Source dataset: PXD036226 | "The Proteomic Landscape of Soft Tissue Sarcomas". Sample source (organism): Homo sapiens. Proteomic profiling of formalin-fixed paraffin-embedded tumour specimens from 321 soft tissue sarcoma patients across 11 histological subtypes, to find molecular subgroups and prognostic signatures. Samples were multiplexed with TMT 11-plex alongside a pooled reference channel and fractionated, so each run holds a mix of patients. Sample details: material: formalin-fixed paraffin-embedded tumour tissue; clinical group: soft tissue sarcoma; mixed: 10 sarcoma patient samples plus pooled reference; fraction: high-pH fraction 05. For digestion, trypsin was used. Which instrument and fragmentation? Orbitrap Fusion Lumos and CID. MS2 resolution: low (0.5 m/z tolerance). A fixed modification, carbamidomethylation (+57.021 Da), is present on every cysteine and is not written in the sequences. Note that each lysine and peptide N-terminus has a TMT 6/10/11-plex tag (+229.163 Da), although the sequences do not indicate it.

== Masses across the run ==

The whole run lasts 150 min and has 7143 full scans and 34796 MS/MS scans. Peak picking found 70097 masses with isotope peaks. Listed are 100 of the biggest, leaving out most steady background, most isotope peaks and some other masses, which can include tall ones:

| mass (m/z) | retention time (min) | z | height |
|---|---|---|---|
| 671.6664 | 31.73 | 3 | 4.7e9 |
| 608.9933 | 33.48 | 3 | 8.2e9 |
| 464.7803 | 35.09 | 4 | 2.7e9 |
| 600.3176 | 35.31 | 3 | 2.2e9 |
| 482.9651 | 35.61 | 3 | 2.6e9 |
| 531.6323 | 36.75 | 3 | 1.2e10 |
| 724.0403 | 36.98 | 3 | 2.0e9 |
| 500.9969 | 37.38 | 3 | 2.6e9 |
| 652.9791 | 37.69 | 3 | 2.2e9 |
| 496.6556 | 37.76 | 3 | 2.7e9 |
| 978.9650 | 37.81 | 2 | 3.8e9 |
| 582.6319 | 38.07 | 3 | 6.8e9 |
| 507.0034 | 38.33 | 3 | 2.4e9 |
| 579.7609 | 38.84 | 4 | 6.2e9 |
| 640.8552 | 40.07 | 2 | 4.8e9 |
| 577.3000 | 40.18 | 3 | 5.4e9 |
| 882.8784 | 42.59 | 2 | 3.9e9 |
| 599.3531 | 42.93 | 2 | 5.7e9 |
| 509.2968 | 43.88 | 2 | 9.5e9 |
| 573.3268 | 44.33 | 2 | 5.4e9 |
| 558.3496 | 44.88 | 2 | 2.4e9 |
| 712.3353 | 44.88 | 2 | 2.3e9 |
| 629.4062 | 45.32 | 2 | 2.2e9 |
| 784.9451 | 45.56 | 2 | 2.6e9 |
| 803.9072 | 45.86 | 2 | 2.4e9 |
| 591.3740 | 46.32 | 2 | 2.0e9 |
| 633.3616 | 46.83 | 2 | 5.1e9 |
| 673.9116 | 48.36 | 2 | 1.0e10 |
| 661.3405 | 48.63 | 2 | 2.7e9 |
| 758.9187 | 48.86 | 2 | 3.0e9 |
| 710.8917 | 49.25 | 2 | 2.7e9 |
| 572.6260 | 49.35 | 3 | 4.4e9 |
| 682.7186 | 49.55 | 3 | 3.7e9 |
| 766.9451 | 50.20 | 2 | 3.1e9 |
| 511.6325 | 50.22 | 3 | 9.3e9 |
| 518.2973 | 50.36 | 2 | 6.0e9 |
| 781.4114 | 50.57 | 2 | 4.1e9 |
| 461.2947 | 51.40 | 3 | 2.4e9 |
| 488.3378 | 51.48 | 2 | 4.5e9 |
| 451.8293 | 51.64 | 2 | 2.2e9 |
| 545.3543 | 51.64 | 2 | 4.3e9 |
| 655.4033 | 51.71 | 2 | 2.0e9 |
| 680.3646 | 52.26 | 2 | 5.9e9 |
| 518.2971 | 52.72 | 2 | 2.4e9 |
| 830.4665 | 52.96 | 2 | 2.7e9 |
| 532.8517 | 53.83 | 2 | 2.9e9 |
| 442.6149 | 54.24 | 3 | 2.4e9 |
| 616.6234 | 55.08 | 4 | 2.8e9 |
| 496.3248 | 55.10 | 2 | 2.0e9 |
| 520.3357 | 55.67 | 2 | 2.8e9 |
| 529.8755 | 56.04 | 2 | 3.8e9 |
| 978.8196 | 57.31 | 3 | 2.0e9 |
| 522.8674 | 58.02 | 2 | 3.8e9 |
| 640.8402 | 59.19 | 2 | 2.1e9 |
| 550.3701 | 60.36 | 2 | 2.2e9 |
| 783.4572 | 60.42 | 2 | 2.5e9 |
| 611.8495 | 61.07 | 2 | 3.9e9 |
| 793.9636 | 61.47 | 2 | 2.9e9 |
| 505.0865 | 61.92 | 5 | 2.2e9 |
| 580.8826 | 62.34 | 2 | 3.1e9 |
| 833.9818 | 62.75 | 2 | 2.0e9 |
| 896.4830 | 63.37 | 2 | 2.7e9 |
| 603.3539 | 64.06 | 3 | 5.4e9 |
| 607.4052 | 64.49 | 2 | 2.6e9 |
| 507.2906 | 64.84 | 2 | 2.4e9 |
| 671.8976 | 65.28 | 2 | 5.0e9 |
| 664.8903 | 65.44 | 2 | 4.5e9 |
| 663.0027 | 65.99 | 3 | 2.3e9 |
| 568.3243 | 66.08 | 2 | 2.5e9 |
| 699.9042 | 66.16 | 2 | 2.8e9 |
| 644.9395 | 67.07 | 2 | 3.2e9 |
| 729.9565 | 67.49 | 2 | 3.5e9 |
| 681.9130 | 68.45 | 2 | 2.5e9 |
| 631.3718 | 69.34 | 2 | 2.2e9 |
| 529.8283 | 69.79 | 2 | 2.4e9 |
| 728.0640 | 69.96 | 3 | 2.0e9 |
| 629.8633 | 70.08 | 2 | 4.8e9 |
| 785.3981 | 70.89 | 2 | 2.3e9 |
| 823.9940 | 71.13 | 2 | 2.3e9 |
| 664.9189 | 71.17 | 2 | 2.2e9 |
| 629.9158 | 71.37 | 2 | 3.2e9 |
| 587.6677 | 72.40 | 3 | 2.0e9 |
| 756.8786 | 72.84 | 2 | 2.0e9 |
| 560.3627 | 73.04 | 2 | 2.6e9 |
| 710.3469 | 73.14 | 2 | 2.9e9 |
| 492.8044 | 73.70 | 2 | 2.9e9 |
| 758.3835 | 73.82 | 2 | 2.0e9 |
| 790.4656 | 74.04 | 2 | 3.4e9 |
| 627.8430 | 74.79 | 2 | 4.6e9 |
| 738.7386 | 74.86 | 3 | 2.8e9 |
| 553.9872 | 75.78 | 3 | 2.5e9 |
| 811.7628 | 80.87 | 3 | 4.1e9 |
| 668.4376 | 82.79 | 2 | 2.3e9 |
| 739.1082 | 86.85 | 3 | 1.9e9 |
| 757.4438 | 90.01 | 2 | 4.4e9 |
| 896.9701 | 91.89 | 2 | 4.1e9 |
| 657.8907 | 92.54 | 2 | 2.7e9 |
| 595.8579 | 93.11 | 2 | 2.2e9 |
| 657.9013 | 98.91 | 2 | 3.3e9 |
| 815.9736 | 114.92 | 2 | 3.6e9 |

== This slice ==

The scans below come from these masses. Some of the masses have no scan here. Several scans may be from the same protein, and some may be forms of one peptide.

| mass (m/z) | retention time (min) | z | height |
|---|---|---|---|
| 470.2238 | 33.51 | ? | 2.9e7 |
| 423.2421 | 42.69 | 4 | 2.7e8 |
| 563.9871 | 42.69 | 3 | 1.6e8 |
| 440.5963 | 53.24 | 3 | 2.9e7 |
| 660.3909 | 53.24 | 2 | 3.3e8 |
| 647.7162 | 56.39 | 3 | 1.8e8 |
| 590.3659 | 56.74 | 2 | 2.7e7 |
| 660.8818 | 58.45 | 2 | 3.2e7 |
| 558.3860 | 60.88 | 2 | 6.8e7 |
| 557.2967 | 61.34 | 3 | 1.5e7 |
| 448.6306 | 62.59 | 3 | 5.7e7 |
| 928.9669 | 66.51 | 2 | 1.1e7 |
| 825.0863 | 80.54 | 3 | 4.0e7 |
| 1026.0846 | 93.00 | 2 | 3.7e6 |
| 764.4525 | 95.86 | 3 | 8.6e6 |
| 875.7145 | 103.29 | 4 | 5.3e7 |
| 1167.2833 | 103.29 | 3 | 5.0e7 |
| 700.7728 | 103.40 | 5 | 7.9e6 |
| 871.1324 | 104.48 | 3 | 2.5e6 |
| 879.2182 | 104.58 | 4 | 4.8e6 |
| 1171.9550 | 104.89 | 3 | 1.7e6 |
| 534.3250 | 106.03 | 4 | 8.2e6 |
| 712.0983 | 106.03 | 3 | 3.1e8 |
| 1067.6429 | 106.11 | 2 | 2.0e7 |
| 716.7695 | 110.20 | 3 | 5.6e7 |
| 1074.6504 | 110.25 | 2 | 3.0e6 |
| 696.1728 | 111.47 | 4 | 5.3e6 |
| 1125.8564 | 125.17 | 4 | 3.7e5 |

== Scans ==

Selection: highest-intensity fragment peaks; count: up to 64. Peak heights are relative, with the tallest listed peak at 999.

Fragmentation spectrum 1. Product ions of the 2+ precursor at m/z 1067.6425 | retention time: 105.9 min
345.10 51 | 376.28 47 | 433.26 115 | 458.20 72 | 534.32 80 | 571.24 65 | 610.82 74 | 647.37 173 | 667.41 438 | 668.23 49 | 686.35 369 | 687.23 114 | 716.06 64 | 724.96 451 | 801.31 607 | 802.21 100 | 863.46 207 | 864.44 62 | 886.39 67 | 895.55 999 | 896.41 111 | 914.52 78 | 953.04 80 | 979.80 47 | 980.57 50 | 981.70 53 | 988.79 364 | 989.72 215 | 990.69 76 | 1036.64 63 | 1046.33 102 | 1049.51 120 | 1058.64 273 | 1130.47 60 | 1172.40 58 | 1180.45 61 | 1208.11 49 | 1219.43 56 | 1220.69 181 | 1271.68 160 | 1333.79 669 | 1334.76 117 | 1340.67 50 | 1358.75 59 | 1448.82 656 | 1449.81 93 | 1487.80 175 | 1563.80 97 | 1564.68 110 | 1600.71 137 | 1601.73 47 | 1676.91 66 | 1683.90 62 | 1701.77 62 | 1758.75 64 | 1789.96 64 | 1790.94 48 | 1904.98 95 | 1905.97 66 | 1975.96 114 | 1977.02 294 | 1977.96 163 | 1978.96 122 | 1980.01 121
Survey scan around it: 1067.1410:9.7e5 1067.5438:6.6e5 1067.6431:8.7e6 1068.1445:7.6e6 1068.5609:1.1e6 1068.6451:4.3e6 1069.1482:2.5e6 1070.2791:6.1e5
Interpretation: DLLDDLKSELTGK - 0.99
Peaks accounted for:
345.10  b1
376.28  y1
433.26  y2
458.20  b2
534.32  y3
571.24  b3
610.82  y7²⁺
647.37  y4
667.41  y8²⁺
686.35  b4
687.23  b4 iso1
716.06  y9-H2O²⁺
724.96  y9²⁺
801.31  b5
802.21  b5 iso1
863.46  y6
864.44  y6 iso1
895.55  y12²⁺
914.52  b6
1058.64  prec-H2O²⁺
1220.69  y7
1271.68  b7
1333.79  y8
1334.76  y8 iso1
1340.67  b8-H2O
1358.75  b8
1448.82  y9
1449.81  y9 iso1
1487.80  b9
1563.80  y10
1564.68  y10 iso1
1676.91  y11
1683.90  b11-H2O
1789.96  y12
1790.94  y12 iso1

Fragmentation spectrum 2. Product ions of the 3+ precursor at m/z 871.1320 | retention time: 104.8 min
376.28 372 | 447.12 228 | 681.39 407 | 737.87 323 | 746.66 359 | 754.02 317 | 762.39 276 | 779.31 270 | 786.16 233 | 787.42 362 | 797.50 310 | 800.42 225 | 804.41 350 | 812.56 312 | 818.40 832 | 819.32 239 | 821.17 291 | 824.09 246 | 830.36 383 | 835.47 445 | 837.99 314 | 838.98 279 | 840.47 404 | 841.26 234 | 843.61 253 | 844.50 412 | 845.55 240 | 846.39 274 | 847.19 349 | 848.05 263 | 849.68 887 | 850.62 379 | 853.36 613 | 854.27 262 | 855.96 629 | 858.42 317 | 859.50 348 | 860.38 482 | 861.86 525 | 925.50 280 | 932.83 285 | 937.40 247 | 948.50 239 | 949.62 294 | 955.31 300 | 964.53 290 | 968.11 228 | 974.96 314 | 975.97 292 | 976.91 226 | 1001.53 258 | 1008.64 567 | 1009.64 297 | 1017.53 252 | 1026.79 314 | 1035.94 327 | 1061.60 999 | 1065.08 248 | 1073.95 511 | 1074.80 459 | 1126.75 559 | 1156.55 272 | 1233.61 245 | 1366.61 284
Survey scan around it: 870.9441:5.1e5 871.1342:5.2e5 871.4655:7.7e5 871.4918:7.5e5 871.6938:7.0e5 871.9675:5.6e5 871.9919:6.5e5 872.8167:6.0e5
Interpretation: LSEDSGALIQCAVLYTTISGQR - 0.90
Peaks accounted for:
447.12  y4
737.87  b12²⁺
762.39  y7
787.42  b13²⁺
800.42  b6-H2O
818.40  b6
819.32  b6 iso1
861.86  y15²⁺
925.50  y8
1017.53  b17-H2O²⁺
1026.79  b17²⁺ or y19²⁺
1126.75  b19²⁺

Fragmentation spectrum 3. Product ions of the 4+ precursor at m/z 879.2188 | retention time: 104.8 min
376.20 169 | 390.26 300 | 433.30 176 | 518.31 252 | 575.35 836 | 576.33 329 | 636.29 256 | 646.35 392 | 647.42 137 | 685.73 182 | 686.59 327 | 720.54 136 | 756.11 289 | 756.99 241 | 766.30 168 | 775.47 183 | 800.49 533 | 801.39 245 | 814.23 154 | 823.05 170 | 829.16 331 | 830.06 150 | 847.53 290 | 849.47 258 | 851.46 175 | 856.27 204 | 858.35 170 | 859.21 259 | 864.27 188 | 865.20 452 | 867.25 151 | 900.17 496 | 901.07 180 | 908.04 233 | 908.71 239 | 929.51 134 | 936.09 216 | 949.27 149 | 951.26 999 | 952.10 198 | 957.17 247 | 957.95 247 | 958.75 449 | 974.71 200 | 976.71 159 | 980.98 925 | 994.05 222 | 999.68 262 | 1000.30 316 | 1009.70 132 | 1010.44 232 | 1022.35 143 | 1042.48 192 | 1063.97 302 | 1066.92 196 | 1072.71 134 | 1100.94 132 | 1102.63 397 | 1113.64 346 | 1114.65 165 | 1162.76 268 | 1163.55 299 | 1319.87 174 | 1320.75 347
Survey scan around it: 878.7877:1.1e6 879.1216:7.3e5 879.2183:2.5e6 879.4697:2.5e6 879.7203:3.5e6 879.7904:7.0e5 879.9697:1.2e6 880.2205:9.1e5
Interpretation: unidentified

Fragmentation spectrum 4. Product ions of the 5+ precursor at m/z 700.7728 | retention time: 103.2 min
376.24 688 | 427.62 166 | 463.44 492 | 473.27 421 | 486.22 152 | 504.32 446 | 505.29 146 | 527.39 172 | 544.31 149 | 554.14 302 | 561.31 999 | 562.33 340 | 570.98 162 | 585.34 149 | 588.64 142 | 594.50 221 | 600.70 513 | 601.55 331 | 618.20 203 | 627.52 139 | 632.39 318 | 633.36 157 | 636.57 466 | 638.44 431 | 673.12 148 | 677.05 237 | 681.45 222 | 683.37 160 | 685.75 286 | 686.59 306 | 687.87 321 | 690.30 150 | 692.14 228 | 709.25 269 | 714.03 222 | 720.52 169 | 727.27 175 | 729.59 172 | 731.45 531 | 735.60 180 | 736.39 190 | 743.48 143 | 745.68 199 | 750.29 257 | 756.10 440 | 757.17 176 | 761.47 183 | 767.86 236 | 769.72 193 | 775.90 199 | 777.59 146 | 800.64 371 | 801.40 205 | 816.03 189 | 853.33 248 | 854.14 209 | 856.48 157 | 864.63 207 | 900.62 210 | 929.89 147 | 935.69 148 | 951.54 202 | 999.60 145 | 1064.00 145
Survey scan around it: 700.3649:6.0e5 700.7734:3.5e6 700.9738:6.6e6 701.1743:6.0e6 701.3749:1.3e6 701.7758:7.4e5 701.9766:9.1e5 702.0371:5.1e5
Interpretation: QQVEGTAQEAVSAAGAAAQQVVDQATEAGQK - 0.90
Peaks accounted for:
376.24  y1
486.22  b2
504.32  y2
505.29  y2 iso1
544.31  y3-NH3
561.31  y3
562.33  y3 iso1
585.34  b3
632.39  y4
633.36  y4 iso1
638.44  y10²⁺
687.87  y11²⁺
761.47  y5
816.03  y13²⁺
864.63  b16²⁺
935.69  b18²⁺
999.60  b19²⁺

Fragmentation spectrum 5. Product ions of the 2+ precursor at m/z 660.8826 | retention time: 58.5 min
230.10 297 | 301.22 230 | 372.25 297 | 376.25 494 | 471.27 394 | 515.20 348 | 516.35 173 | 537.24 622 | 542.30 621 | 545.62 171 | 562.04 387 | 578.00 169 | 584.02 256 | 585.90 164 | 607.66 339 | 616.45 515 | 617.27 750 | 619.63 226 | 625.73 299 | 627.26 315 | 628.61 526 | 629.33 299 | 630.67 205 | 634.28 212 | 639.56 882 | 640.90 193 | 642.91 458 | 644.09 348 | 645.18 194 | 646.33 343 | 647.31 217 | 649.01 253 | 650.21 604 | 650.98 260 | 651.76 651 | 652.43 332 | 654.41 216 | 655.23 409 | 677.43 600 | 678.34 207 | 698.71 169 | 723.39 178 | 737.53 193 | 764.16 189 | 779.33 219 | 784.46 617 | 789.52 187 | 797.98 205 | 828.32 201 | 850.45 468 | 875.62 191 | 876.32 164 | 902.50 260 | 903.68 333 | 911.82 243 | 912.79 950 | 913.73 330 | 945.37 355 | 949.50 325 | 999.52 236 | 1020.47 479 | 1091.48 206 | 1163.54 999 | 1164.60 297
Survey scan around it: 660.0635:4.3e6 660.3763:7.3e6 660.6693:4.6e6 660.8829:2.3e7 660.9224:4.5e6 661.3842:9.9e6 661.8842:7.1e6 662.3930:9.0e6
Interpretation: AAVAIQ(deam)SQFR - 0.99
Peaks accounted for:
301.22  b1
372.25  b2
471.27  b3
537.24  y4
542.30  b4
651.76  prec-H2O²⁺
779.33  y6
784.46  b6
850.45  y7
949.50  y8
999.52  b8
1020.47  y9

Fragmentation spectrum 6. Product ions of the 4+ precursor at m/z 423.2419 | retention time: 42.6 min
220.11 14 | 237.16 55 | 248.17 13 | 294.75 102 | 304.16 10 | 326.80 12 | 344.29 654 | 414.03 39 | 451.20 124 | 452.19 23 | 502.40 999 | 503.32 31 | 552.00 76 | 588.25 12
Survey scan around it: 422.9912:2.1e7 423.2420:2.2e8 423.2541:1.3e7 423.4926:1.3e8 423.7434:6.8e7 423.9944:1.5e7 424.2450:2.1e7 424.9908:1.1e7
Interpretation: SRDVVDEVSVSLR - 0.90
Peaks accounted for:
237.16  b2²⁺
294.75  b3²⁺
344.29  b4²⁺
451.20  b6²⁺
502.40  y9²⁺
552.00  y10²⁺

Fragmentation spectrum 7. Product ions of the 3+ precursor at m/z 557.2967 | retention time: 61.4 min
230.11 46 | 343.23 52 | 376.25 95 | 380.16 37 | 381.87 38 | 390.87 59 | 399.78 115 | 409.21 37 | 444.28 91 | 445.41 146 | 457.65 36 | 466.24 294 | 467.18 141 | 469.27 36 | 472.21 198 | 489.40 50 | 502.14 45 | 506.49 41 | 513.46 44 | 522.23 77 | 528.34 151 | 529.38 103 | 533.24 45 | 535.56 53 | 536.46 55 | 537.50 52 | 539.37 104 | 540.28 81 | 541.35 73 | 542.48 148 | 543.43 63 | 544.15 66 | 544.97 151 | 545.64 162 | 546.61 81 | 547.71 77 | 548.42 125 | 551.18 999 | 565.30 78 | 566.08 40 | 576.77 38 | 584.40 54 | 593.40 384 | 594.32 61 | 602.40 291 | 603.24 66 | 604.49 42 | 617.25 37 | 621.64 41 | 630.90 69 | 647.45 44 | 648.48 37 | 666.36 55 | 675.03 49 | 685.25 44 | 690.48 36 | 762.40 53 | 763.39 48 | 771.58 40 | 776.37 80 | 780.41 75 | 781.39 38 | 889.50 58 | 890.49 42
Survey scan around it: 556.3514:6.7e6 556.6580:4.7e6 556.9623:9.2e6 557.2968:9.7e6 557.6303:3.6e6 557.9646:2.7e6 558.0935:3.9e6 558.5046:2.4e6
Interpretation: LGESCINTVGSFR with an M+1 precursor - 0.99
Peaks accounted for:
343.23  b1
390.87  y7²⁺
409.21  y3
445.41  b6²⁺
466.24  y4
551.18  prec-H2O³⁺
565.30  y5
593.40  b9-H2O²⁺
602.40  b9²⁺
666.36  y6
776.37  b5
780.41  y7
781.39  y7 iso1
889.50  b6
890.49  b6 iso1

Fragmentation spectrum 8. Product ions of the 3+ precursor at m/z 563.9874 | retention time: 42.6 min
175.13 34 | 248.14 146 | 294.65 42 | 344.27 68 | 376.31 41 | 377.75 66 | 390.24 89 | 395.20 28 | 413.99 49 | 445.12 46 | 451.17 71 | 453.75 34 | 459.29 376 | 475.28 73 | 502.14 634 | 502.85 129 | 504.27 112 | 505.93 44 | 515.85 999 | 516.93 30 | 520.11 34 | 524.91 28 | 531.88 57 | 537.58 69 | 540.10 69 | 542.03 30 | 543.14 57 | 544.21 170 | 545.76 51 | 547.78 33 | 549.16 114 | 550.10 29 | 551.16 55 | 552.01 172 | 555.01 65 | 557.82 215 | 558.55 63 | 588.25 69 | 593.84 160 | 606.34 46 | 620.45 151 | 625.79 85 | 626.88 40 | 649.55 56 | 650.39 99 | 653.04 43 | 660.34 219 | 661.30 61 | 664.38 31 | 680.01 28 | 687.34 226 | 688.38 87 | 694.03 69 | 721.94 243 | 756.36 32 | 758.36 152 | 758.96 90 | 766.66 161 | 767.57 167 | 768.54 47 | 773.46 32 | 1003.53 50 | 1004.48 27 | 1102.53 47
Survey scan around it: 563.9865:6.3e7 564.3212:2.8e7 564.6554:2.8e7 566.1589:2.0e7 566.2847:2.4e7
Interpretation: SRDVVDEVSVSLR - 0.90
Peaks accounted for:
175.13  y1
395.20  y7²⁺
502.14  y9²⁺
515.85  b7²⁺
544.21  y5-NH3
552.01  y10²⁺
588.25  b3
660.34  y6
661.30  y6 iso1
687.34  b4 or y12²⁺
758.36  b12²⁺
1003.53  y9
1004.48  y9 iso1
1102.53  y10

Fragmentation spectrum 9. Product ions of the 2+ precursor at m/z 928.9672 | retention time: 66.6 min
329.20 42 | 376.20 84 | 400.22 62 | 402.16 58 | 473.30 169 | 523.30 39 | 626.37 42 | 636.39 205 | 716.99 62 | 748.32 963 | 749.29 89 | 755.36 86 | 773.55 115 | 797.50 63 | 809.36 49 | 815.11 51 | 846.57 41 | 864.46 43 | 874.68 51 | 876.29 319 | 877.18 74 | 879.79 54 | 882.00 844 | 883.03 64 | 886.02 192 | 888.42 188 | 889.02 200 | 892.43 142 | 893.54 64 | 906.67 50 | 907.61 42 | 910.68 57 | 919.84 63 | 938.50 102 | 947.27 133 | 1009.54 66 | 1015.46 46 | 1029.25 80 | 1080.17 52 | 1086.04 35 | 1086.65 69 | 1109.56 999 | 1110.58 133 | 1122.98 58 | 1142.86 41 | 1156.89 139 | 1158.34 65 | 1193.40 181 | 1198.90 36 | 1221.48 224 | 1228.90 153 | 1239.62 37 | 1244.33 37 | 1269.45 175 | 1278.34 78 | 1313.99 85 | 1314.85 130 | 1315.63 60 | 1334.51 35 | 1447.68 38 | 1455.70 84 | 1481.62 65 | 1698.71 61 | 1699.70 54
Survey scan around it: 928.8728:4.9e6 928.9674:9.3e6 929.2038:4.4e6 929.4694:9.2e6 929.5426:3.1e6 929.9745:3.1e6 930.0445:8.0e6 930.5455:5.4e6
Interpretation: GDSSGDPCTDLFK - 0.90
Peaks accounted for:
376.20  y1
402.16  b2
523.30  y2
636.39  y3
748.32  b6
749.29  b6 iso1
919.84  prec-H2O²⁺
1109.56  y7
1110.58  y7 iso1
1193.40  a10
1221.48  b10
1334.51  b11
1455.70  y11
1481.62  b12

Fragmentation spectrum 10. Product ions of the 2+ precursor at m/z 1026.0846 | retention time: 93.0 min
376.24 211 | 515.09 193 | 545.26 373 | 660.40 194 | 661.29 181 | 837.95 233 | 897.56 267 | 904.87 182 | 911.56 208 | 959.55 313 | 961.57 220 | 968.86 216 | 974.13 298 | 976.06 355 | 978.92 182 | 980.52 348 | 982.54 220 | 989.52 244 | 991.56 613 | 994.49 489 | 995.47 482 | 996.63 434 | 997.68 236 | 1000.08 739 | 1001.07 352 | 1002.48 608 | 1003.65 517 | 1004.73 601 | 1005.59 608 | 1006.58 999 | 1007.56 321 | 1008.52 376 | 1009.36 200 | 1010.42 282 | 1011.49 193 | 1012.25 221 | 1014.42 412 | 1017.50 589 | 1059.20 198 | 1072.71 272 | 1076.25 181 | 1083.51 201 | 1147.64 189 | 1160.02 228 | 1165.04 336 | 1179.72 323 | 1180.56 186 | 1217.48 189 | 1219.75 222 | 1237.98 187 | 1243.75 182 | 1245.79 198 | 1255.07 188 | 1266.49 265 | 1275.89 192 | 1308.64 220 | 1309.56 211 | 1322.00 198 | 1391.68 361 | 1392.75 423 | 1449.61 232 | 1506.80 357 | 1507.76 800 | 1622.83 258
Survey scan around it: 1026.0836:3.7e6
Interpretation: unknown

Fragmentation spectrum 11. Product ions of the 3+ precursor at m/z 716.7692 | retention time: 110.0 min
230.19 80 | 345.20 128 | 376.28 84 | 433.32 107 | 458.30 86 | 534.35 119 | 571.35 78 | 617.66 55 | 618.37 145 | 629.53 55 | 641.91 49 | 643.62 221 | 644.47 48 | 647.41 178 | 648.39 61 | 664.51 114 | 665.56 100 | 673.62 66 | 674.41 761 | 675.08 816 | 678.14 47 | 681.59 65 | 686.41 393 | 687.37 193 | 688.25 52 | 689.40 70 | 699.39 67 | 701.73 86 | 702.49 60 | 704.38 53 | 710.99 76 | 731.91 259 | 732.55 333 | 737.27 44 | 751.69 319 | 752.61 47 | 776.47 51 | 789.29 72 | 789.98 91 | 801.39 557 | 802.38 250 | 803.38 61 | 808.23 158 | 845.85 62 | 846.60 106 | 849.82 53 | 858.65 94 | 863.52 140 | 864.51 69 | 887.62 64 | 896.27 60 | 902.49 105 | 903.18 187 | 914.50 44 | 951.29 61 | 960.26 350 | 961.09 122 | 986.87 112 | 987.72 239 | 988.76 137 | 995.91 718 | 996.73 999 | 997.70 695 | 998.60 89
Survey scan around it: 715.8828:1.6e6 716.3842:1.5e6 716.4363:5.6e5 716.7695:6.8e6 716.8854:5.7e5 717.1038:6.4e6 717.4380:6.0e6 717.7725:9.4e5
Interpretation: no reliable match

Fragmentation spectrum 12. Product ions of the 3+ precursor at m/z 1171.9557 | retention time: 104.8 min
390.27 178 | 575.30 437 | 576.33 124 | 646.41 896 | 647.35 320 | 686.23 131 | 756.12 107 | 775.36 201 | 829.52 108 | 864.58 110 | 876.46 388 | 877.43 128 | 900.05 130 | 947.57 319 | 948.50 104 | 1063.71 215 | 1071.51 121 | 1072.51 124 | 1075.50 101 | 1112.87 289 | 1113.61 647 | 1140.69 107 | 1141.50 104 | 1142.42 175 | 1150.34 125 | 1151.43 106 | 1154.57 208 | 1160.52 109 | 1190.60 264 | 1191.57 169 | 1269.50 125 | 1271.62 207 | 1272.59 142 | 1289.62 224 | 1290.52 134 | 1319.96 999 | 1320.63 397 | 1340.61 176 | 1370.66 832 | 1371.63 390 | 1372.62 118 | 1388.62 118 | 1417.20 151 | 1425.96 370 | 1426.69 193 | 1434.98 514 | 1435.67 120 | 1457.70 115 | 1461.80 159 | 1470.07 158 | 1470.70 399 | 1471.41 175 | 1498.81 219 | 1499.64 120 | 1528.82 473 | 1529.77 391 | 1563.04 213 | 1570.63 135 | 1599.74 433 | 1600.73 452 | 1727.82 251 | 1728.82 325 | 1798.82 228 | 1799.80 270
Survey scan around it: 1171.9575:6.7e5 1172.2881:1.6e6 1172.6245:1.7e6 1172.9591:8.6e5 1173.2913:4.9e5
Interpretation: none found

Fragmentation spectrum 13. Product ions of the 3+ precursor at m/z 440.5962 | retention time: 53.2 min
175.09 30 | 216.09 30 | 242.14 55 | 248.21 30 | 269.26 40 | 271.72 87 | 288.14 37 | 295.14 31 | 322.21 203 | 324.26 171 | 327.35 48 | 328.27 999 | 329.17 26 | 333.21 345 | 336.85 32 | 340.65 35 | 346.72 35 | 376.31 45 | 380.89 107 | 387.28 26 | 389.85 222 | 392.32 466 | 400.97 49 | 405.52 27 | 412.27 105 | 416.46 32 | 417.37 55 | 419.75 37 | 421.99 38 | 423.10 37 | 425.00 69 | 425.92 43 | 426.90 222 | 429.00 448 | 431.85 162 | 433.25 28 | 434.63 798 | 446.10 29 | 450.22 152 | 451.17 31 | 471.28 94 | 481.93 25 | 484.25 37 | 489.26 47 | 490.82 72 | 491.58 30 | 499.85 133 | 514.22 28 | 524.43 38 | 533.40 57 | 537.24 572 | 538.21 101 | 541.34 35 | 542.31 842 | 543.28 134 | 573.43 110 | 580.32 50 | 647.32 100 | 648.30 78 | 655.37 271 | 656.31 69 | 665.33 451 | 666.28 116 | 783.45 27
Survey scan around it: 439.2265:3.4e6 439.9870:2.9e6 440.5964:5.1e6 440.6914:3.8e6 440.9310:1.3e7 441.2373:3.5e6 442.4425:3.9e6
Compared with scan 5, this peptide measures about 0.98 Da lighter. The peaks in common include scan 5's b3, b4 and y4.
Interpretation: AAVAIQSQFR - 0.99
Peaks accounted for:
175.09  y1
271.72  b4²⁺
322.21  y2
324.26  y5-H2O²⁺
328.27  b5²⁺
333.21  y5²⁺
380.89  y6-H2O²⁺
389.85  y6²⁺
392.32  b6²⁺
426.90  b7-H2O²⁺
434.63  prec-H2O³⁺
450.22  y3
451.17  y3 iso1
471.28  b3
499.85  b8²⁺
537.24  y4
538.21  y4 iso1
542.31  b4
543.28  b4 iso1
573.43  b9²⁺
647.32  y5-H2O
655.37  b5
656.31  b5 iso1
665.33  y5
666.28  y5 iso1
783.45  b6

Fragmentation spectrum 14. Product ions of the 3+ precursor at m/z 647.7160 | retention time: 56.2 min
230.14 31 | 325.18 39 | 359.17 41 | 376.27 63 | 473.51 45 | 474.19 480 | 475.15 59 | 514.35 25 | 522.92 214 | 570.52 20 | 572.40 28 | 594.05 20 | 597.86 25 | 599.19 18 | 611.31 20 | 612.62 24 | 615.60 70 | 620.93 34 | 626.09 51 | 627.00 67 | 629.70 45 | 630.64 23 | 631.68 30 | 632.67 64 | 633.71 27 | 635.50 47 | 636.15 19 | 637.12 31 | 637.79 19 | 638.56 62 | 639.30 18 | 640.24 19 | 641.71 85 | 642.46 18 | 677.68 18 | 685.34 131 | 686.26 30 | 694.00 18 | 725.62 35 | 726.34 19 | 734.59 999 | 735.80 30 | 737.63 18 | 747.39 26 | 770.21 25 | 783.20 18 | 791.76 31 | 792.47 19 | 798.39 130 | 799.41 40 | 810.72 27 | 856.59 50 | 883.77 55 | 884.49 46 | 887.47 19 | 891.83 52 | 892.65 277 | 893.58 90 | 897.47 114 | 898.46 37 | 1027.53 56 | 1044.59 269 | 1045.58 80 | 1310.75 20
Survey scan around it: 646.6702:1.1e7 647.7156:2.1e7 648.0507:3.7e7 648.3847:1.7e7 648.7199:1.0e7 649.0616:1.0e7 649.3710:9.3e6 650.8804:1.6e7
Interpretation: EDPNLVPSISNKR(me) - 0.75 or other - 0.25
Peaks accounted for:
359.17  b1
474.19  b2
475.15  b2 iso1
522.92  y7²⁺
572.40  y8²⁺
597.86  b9²⁺
685.34  b4
686.26  b4 iso1
734.59  y11²⁺
747.39  y4
798.39  b5
799.41  b5 iso1
897.47  b6
898.46  b6 iso1
1044.59  y7
1045.58  y7 iso1

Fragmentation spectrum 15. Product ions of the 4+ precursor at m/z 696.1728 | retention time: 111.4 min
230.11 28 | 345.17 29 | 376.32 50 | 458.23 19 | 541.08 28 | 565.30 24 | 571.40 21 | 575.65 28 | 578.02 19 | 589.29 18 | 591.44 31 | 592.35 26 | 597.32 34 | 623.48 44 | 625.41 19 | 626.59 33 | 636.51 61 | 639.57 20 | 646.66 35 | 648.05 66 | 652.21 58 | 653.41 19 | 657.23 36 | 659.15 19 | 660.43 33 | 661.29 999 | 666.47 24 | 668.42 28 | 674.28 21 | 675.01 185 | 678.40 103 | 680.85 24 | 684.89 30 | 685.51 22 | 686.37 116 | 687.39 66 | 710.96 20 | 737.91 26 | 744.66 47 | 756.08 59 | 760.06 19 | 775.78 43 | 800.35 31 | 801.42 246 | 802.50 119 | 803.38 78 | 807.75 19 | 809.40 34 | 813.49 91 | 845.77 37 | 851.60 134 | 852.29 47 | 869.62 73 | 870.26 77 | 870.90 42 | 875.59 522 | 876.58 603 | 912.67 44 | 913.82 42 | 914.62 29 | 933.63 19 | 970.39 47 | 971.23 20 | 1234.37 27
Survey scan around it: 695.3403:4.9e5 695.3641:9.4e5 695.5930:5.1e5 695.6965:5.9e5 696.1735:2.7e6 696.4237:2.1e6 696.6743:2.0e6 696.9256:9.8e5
Interpretation: unknown

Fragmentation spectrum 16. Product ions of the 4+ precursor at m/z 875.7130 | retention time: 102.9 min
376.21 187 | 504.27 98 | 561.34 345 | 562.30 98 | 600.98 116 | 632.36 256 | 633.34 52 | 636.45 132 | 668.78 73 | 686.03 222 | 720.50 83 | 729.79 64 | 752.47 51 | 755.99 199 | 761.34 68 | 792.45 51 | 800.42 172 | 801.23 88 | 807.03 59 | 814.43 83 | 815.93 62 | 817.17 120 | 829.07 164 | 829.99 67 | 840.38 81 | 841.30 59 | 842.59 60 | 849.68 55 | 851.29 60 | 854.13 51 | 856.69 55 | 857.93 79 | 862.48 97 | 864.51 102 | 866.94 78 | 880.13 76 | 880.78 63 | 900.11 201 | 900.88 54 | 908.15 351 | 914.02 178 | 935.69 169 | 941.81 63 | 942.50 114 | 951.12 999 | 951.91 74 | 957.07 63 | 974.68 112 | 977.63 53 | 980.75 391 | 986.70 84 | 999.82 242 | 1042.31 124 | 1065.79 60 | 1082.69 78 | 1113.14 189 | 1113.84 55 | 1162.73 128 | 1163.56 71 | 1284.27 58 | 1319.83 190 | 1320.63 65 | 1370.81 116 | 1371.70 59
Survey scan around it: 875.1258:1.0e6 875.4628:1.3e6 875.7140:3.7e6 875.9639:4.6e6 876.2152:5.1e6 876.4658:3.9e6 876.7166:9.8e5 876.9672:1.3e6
Same neutral mass as scan 4, at another charge and at about the same time. Shared peaks include that scan's b18²⁺, b19²⁺, y1, y2, y3, y4, y5 and y13²⁺.
Interpretation: QQVEGTAQEAVSAAGAAAQQVVDQATEAGQK - 0.90
Peaks accounted for:
376.21  y1
504.27  y2
561.34  y3
562.30  y3 iso1
600.98  b9²⁺
632.36  y4
633.34  y4 iso1
636.45  b10²⁺
686.03  b11²⁺
761.34  y5
800.42  b14²⁺
815.93  y13²⁺
829.07  b15²⁺
862.48  y6
864.51  b16²⁺
900.11  b17²⁺
935.69  b18²⁺
951.12  y17²⁺
977.63  y18-H2O²⁺
986.70  y18²⁺
999.82  b19²⁺
1065.79  y20²⁺
1113.14  b21²⁺
1162.73  b22²⁺
1284.27  b24²⁺
1319.83  b25²⁺

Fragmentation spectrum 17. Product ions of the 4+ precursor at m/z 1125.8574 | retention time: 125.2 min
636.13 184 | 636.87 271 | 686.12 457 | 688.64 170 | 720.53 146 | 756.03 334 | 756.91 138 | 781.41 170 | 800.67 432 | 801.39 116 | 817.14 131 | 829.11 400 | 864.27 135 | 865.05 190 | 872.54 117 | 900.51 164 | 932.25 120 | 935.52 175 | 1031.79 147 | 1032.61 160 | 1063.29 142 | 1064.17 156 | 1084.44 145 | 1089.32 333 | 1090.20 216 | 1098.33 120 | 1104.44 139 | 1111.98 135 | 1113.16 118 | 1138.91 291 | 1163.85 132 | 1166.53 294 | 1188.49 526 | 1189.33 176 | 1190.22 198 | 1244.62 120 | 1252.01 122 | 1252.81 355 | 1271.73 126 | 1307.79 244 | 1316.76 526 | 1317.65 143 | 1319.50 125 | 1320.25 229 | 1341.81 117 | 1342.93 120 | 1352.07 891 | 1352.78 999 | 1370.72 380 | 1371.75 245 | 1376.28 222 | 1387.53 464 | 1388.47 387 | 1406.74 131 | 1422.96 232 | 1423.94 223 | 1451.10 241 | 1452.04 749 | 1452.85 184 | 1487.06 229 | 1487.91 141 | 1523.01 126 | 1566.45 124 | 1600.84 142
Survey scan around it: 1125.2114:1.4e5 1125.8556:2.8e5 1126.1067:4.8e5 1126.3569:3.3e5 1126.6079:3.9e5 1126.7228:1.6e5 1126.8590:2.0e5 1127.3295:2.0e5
Interpretation: none found

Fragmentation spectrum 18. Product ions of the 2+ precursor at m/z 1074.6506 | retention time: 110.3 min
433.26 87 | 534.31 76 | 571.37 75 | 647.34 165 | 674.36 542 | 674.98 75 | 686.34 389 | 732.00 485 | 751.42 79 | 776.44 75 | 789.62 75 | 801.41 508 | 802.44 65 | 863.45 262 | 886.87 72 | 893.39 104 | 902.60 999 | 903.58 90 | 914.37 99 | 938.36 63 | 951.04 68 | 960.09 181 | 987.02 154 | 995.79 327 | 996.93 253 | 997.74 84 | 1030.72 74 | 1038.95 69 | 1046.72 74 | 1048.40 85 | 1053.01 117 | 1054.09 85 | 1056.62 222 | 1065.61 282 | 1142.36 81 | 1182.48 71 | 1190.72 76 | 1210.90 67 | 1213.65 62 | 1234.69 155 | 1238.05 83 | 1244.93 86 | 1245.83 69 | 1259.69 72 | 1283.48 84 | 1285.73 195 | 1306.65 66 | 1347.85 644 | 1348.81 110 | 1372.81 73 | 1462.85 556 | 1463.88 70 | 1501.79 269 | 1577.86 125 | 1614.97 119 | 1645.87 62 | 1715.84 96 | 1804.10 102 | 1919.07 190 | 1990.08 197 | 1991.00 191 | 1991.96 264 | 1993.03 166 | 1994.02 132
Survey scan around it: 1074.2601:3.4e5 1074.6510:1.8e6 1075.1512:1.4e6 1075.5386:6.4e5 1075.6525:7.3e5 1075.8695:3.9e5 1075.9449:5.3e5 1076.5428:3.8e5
Interpretation: unknown

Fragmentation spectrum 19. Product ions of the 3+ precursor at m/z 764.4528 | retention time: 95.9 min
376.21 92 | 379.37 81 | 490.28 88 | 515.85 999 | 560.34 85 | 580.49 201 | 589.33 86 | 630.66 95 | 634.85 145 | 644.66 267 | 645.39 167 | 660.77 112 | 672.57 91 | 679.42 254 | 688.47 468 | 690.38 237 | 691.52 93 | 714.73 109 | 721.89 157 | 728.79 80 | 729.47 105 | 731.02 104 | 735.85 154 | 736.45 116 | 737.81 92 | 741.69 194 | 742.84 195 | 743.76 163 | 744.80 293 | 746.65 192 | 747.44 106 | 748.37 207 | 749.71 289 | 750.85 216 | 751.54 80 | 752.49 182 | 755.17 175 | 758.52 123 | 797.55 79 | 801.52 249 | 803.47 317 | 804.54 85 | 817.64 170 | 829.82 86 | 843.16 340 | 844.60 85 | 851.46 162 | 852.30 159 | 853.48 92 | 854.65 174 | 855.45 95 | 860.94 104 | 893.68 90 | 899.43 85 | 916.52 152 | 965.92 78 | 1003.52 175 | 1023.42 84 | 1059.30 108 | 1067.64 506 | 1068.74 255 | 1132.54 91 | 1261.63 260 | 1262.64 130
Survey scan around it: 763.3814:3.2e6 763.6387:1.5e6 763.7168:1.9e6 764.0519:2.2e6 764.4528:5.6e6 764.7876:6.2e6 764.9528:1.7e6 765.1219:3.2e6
Interpretation: KGLGTDEESILTLLTSR - 0.99
Peaks accounted for:
379.37  b3²⁺
515.85  b6²⁺
580.49  b7²⁺
589.33  y5
688.47  b9²⁺
690.38  y6
691.52  y6 iso1
729.47  a3
744.80  b10²⁺
758.52  prec-H2O³⁺
797.55  b4-NH3
801.52  b11²⁺
803.47  y7
804.54  y7 iso1
843.16  b12-H2O²⁺
916.52  y8
1003.52  y9
1059.30  b16²⁺
1132.54  y10
1261.63  y11
1262.64  y11 iso1

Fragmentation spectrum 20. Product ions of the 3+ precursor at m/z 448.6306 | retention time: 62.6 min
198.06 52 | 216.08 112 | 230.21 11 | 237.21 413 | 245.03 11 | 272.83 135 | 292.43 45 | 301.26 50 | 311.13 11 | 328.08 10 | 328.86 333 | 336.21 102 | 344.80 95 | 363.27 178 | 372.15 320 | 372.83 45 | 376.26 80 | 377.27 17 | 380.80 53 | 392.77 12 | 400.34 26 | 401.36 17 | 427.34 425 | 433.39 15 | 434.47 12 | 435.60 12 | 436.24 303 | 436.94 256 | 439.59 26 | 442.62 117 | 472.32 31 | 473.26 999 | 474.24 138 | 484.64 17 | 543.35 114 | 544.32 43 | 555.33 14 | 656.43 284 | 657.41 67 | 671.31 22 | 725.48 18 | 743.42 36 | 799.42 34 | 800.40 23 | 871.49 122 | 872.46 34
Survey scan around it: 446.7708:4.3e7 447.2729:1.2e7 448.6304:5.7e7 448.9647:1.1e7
Interpretation: MLAGRLKP - 0.35 or other - 0.65
Peaks accounted for:
237.21  y2²⁺
328.86  y7³⁺
372.15  y4²⁺
400.34  y5²⁺
436.24  b6²⁺ or y6²⁺
442.62  prec-H2O³⁺
473.26  y2
799.42  y5
871.49  b6
872.46  b6 iso1

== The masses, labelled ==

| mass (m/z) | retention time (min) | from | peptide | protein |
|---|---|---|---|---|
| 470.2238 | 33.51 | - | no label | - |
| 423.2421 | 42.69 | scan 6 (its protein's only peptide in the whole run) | SRDVVDEVSVSLR | RHOBTB1 (rests on one peptide) |
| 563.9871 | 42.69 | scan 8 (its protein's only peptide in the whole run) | SRDVVDEVSVSLR | RHOBTB1 (rests on one peptide) |
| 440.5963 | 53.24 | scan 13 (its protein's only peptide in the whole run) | AAVAIQSQFR | PCP4 (rests on one peptide) |
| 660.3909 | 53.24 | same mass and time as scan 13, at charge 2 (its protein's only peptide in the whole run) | AAVAIQSQFR | PCP4 (rests on one peptide) |
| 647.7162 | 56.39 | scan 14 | EDPNLVPSISNKR(me) (uncertain) | COX5B, if the peptide is right |
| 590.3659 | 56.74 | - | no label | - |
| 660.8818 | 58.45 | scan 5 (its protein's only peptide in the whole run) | AAVAIQ(deam)SQFR | PCP4 (rests on one peptide) |
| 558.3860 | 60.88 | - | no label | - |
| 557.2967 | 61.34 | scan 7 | LGESCINTVGSFR with an M+1 precursor | FBLN1 |
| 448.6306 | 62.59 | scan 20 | MLAGRLKP (only a guess) | ABCE1, if the peptide is right |
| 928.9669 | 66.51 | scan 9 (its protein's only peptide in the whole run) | GDSSGDPCTDLFK | TRIAP1 (rests on one peptide) |
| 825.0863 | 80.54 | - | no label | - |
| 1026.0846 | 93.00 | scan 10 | no label | - |
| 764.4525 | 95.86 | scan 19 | KGLGTDEESILTLLTSR | ANXA5 |
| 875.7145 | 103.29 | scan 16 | QQVEGTAQEAVSAAGAAAQQVVDQATEAGQK | ADIRF |
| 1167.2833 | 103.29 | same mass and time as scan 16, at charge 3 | QQVEGTAQEAVSAAGAAAQQVVDQATEAGQK | ADIRF |
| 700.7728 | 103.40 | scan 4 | QQVEGTAQEAVSAAGAAAQQVVDQATEAGQK | ADIRF |
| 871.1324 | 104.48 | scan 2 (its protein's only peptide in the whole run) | LSEDSGALIQCAVLYTTISGQR | SEC24D (rests on one peptide) |
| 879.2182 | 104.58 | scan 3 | no label | - |
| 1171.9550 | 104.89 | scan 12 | no label | - |
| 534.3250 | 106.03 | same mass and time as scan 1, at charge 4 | DLLDDLKSELTGK | ANXA5 |
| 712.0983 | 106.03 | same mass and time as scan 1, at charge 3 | DLLDDLKSELTGK | ANXA5 |
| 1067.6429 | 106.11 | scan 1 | DLLDDLKSELTGK | ANXA5 |
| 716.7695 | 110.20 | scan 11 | no label | - |
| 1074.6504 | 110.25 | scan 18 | no label | - |
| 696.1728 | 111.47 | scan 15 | no label | - |
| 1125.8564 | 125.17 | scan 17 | no label | - |

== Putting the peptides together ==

- Scans 1 and 19: 2 peptides of Annexin A5 (ANXA5, P08758). These scans cover residues 29-45 and 64-76 of its 320 residues.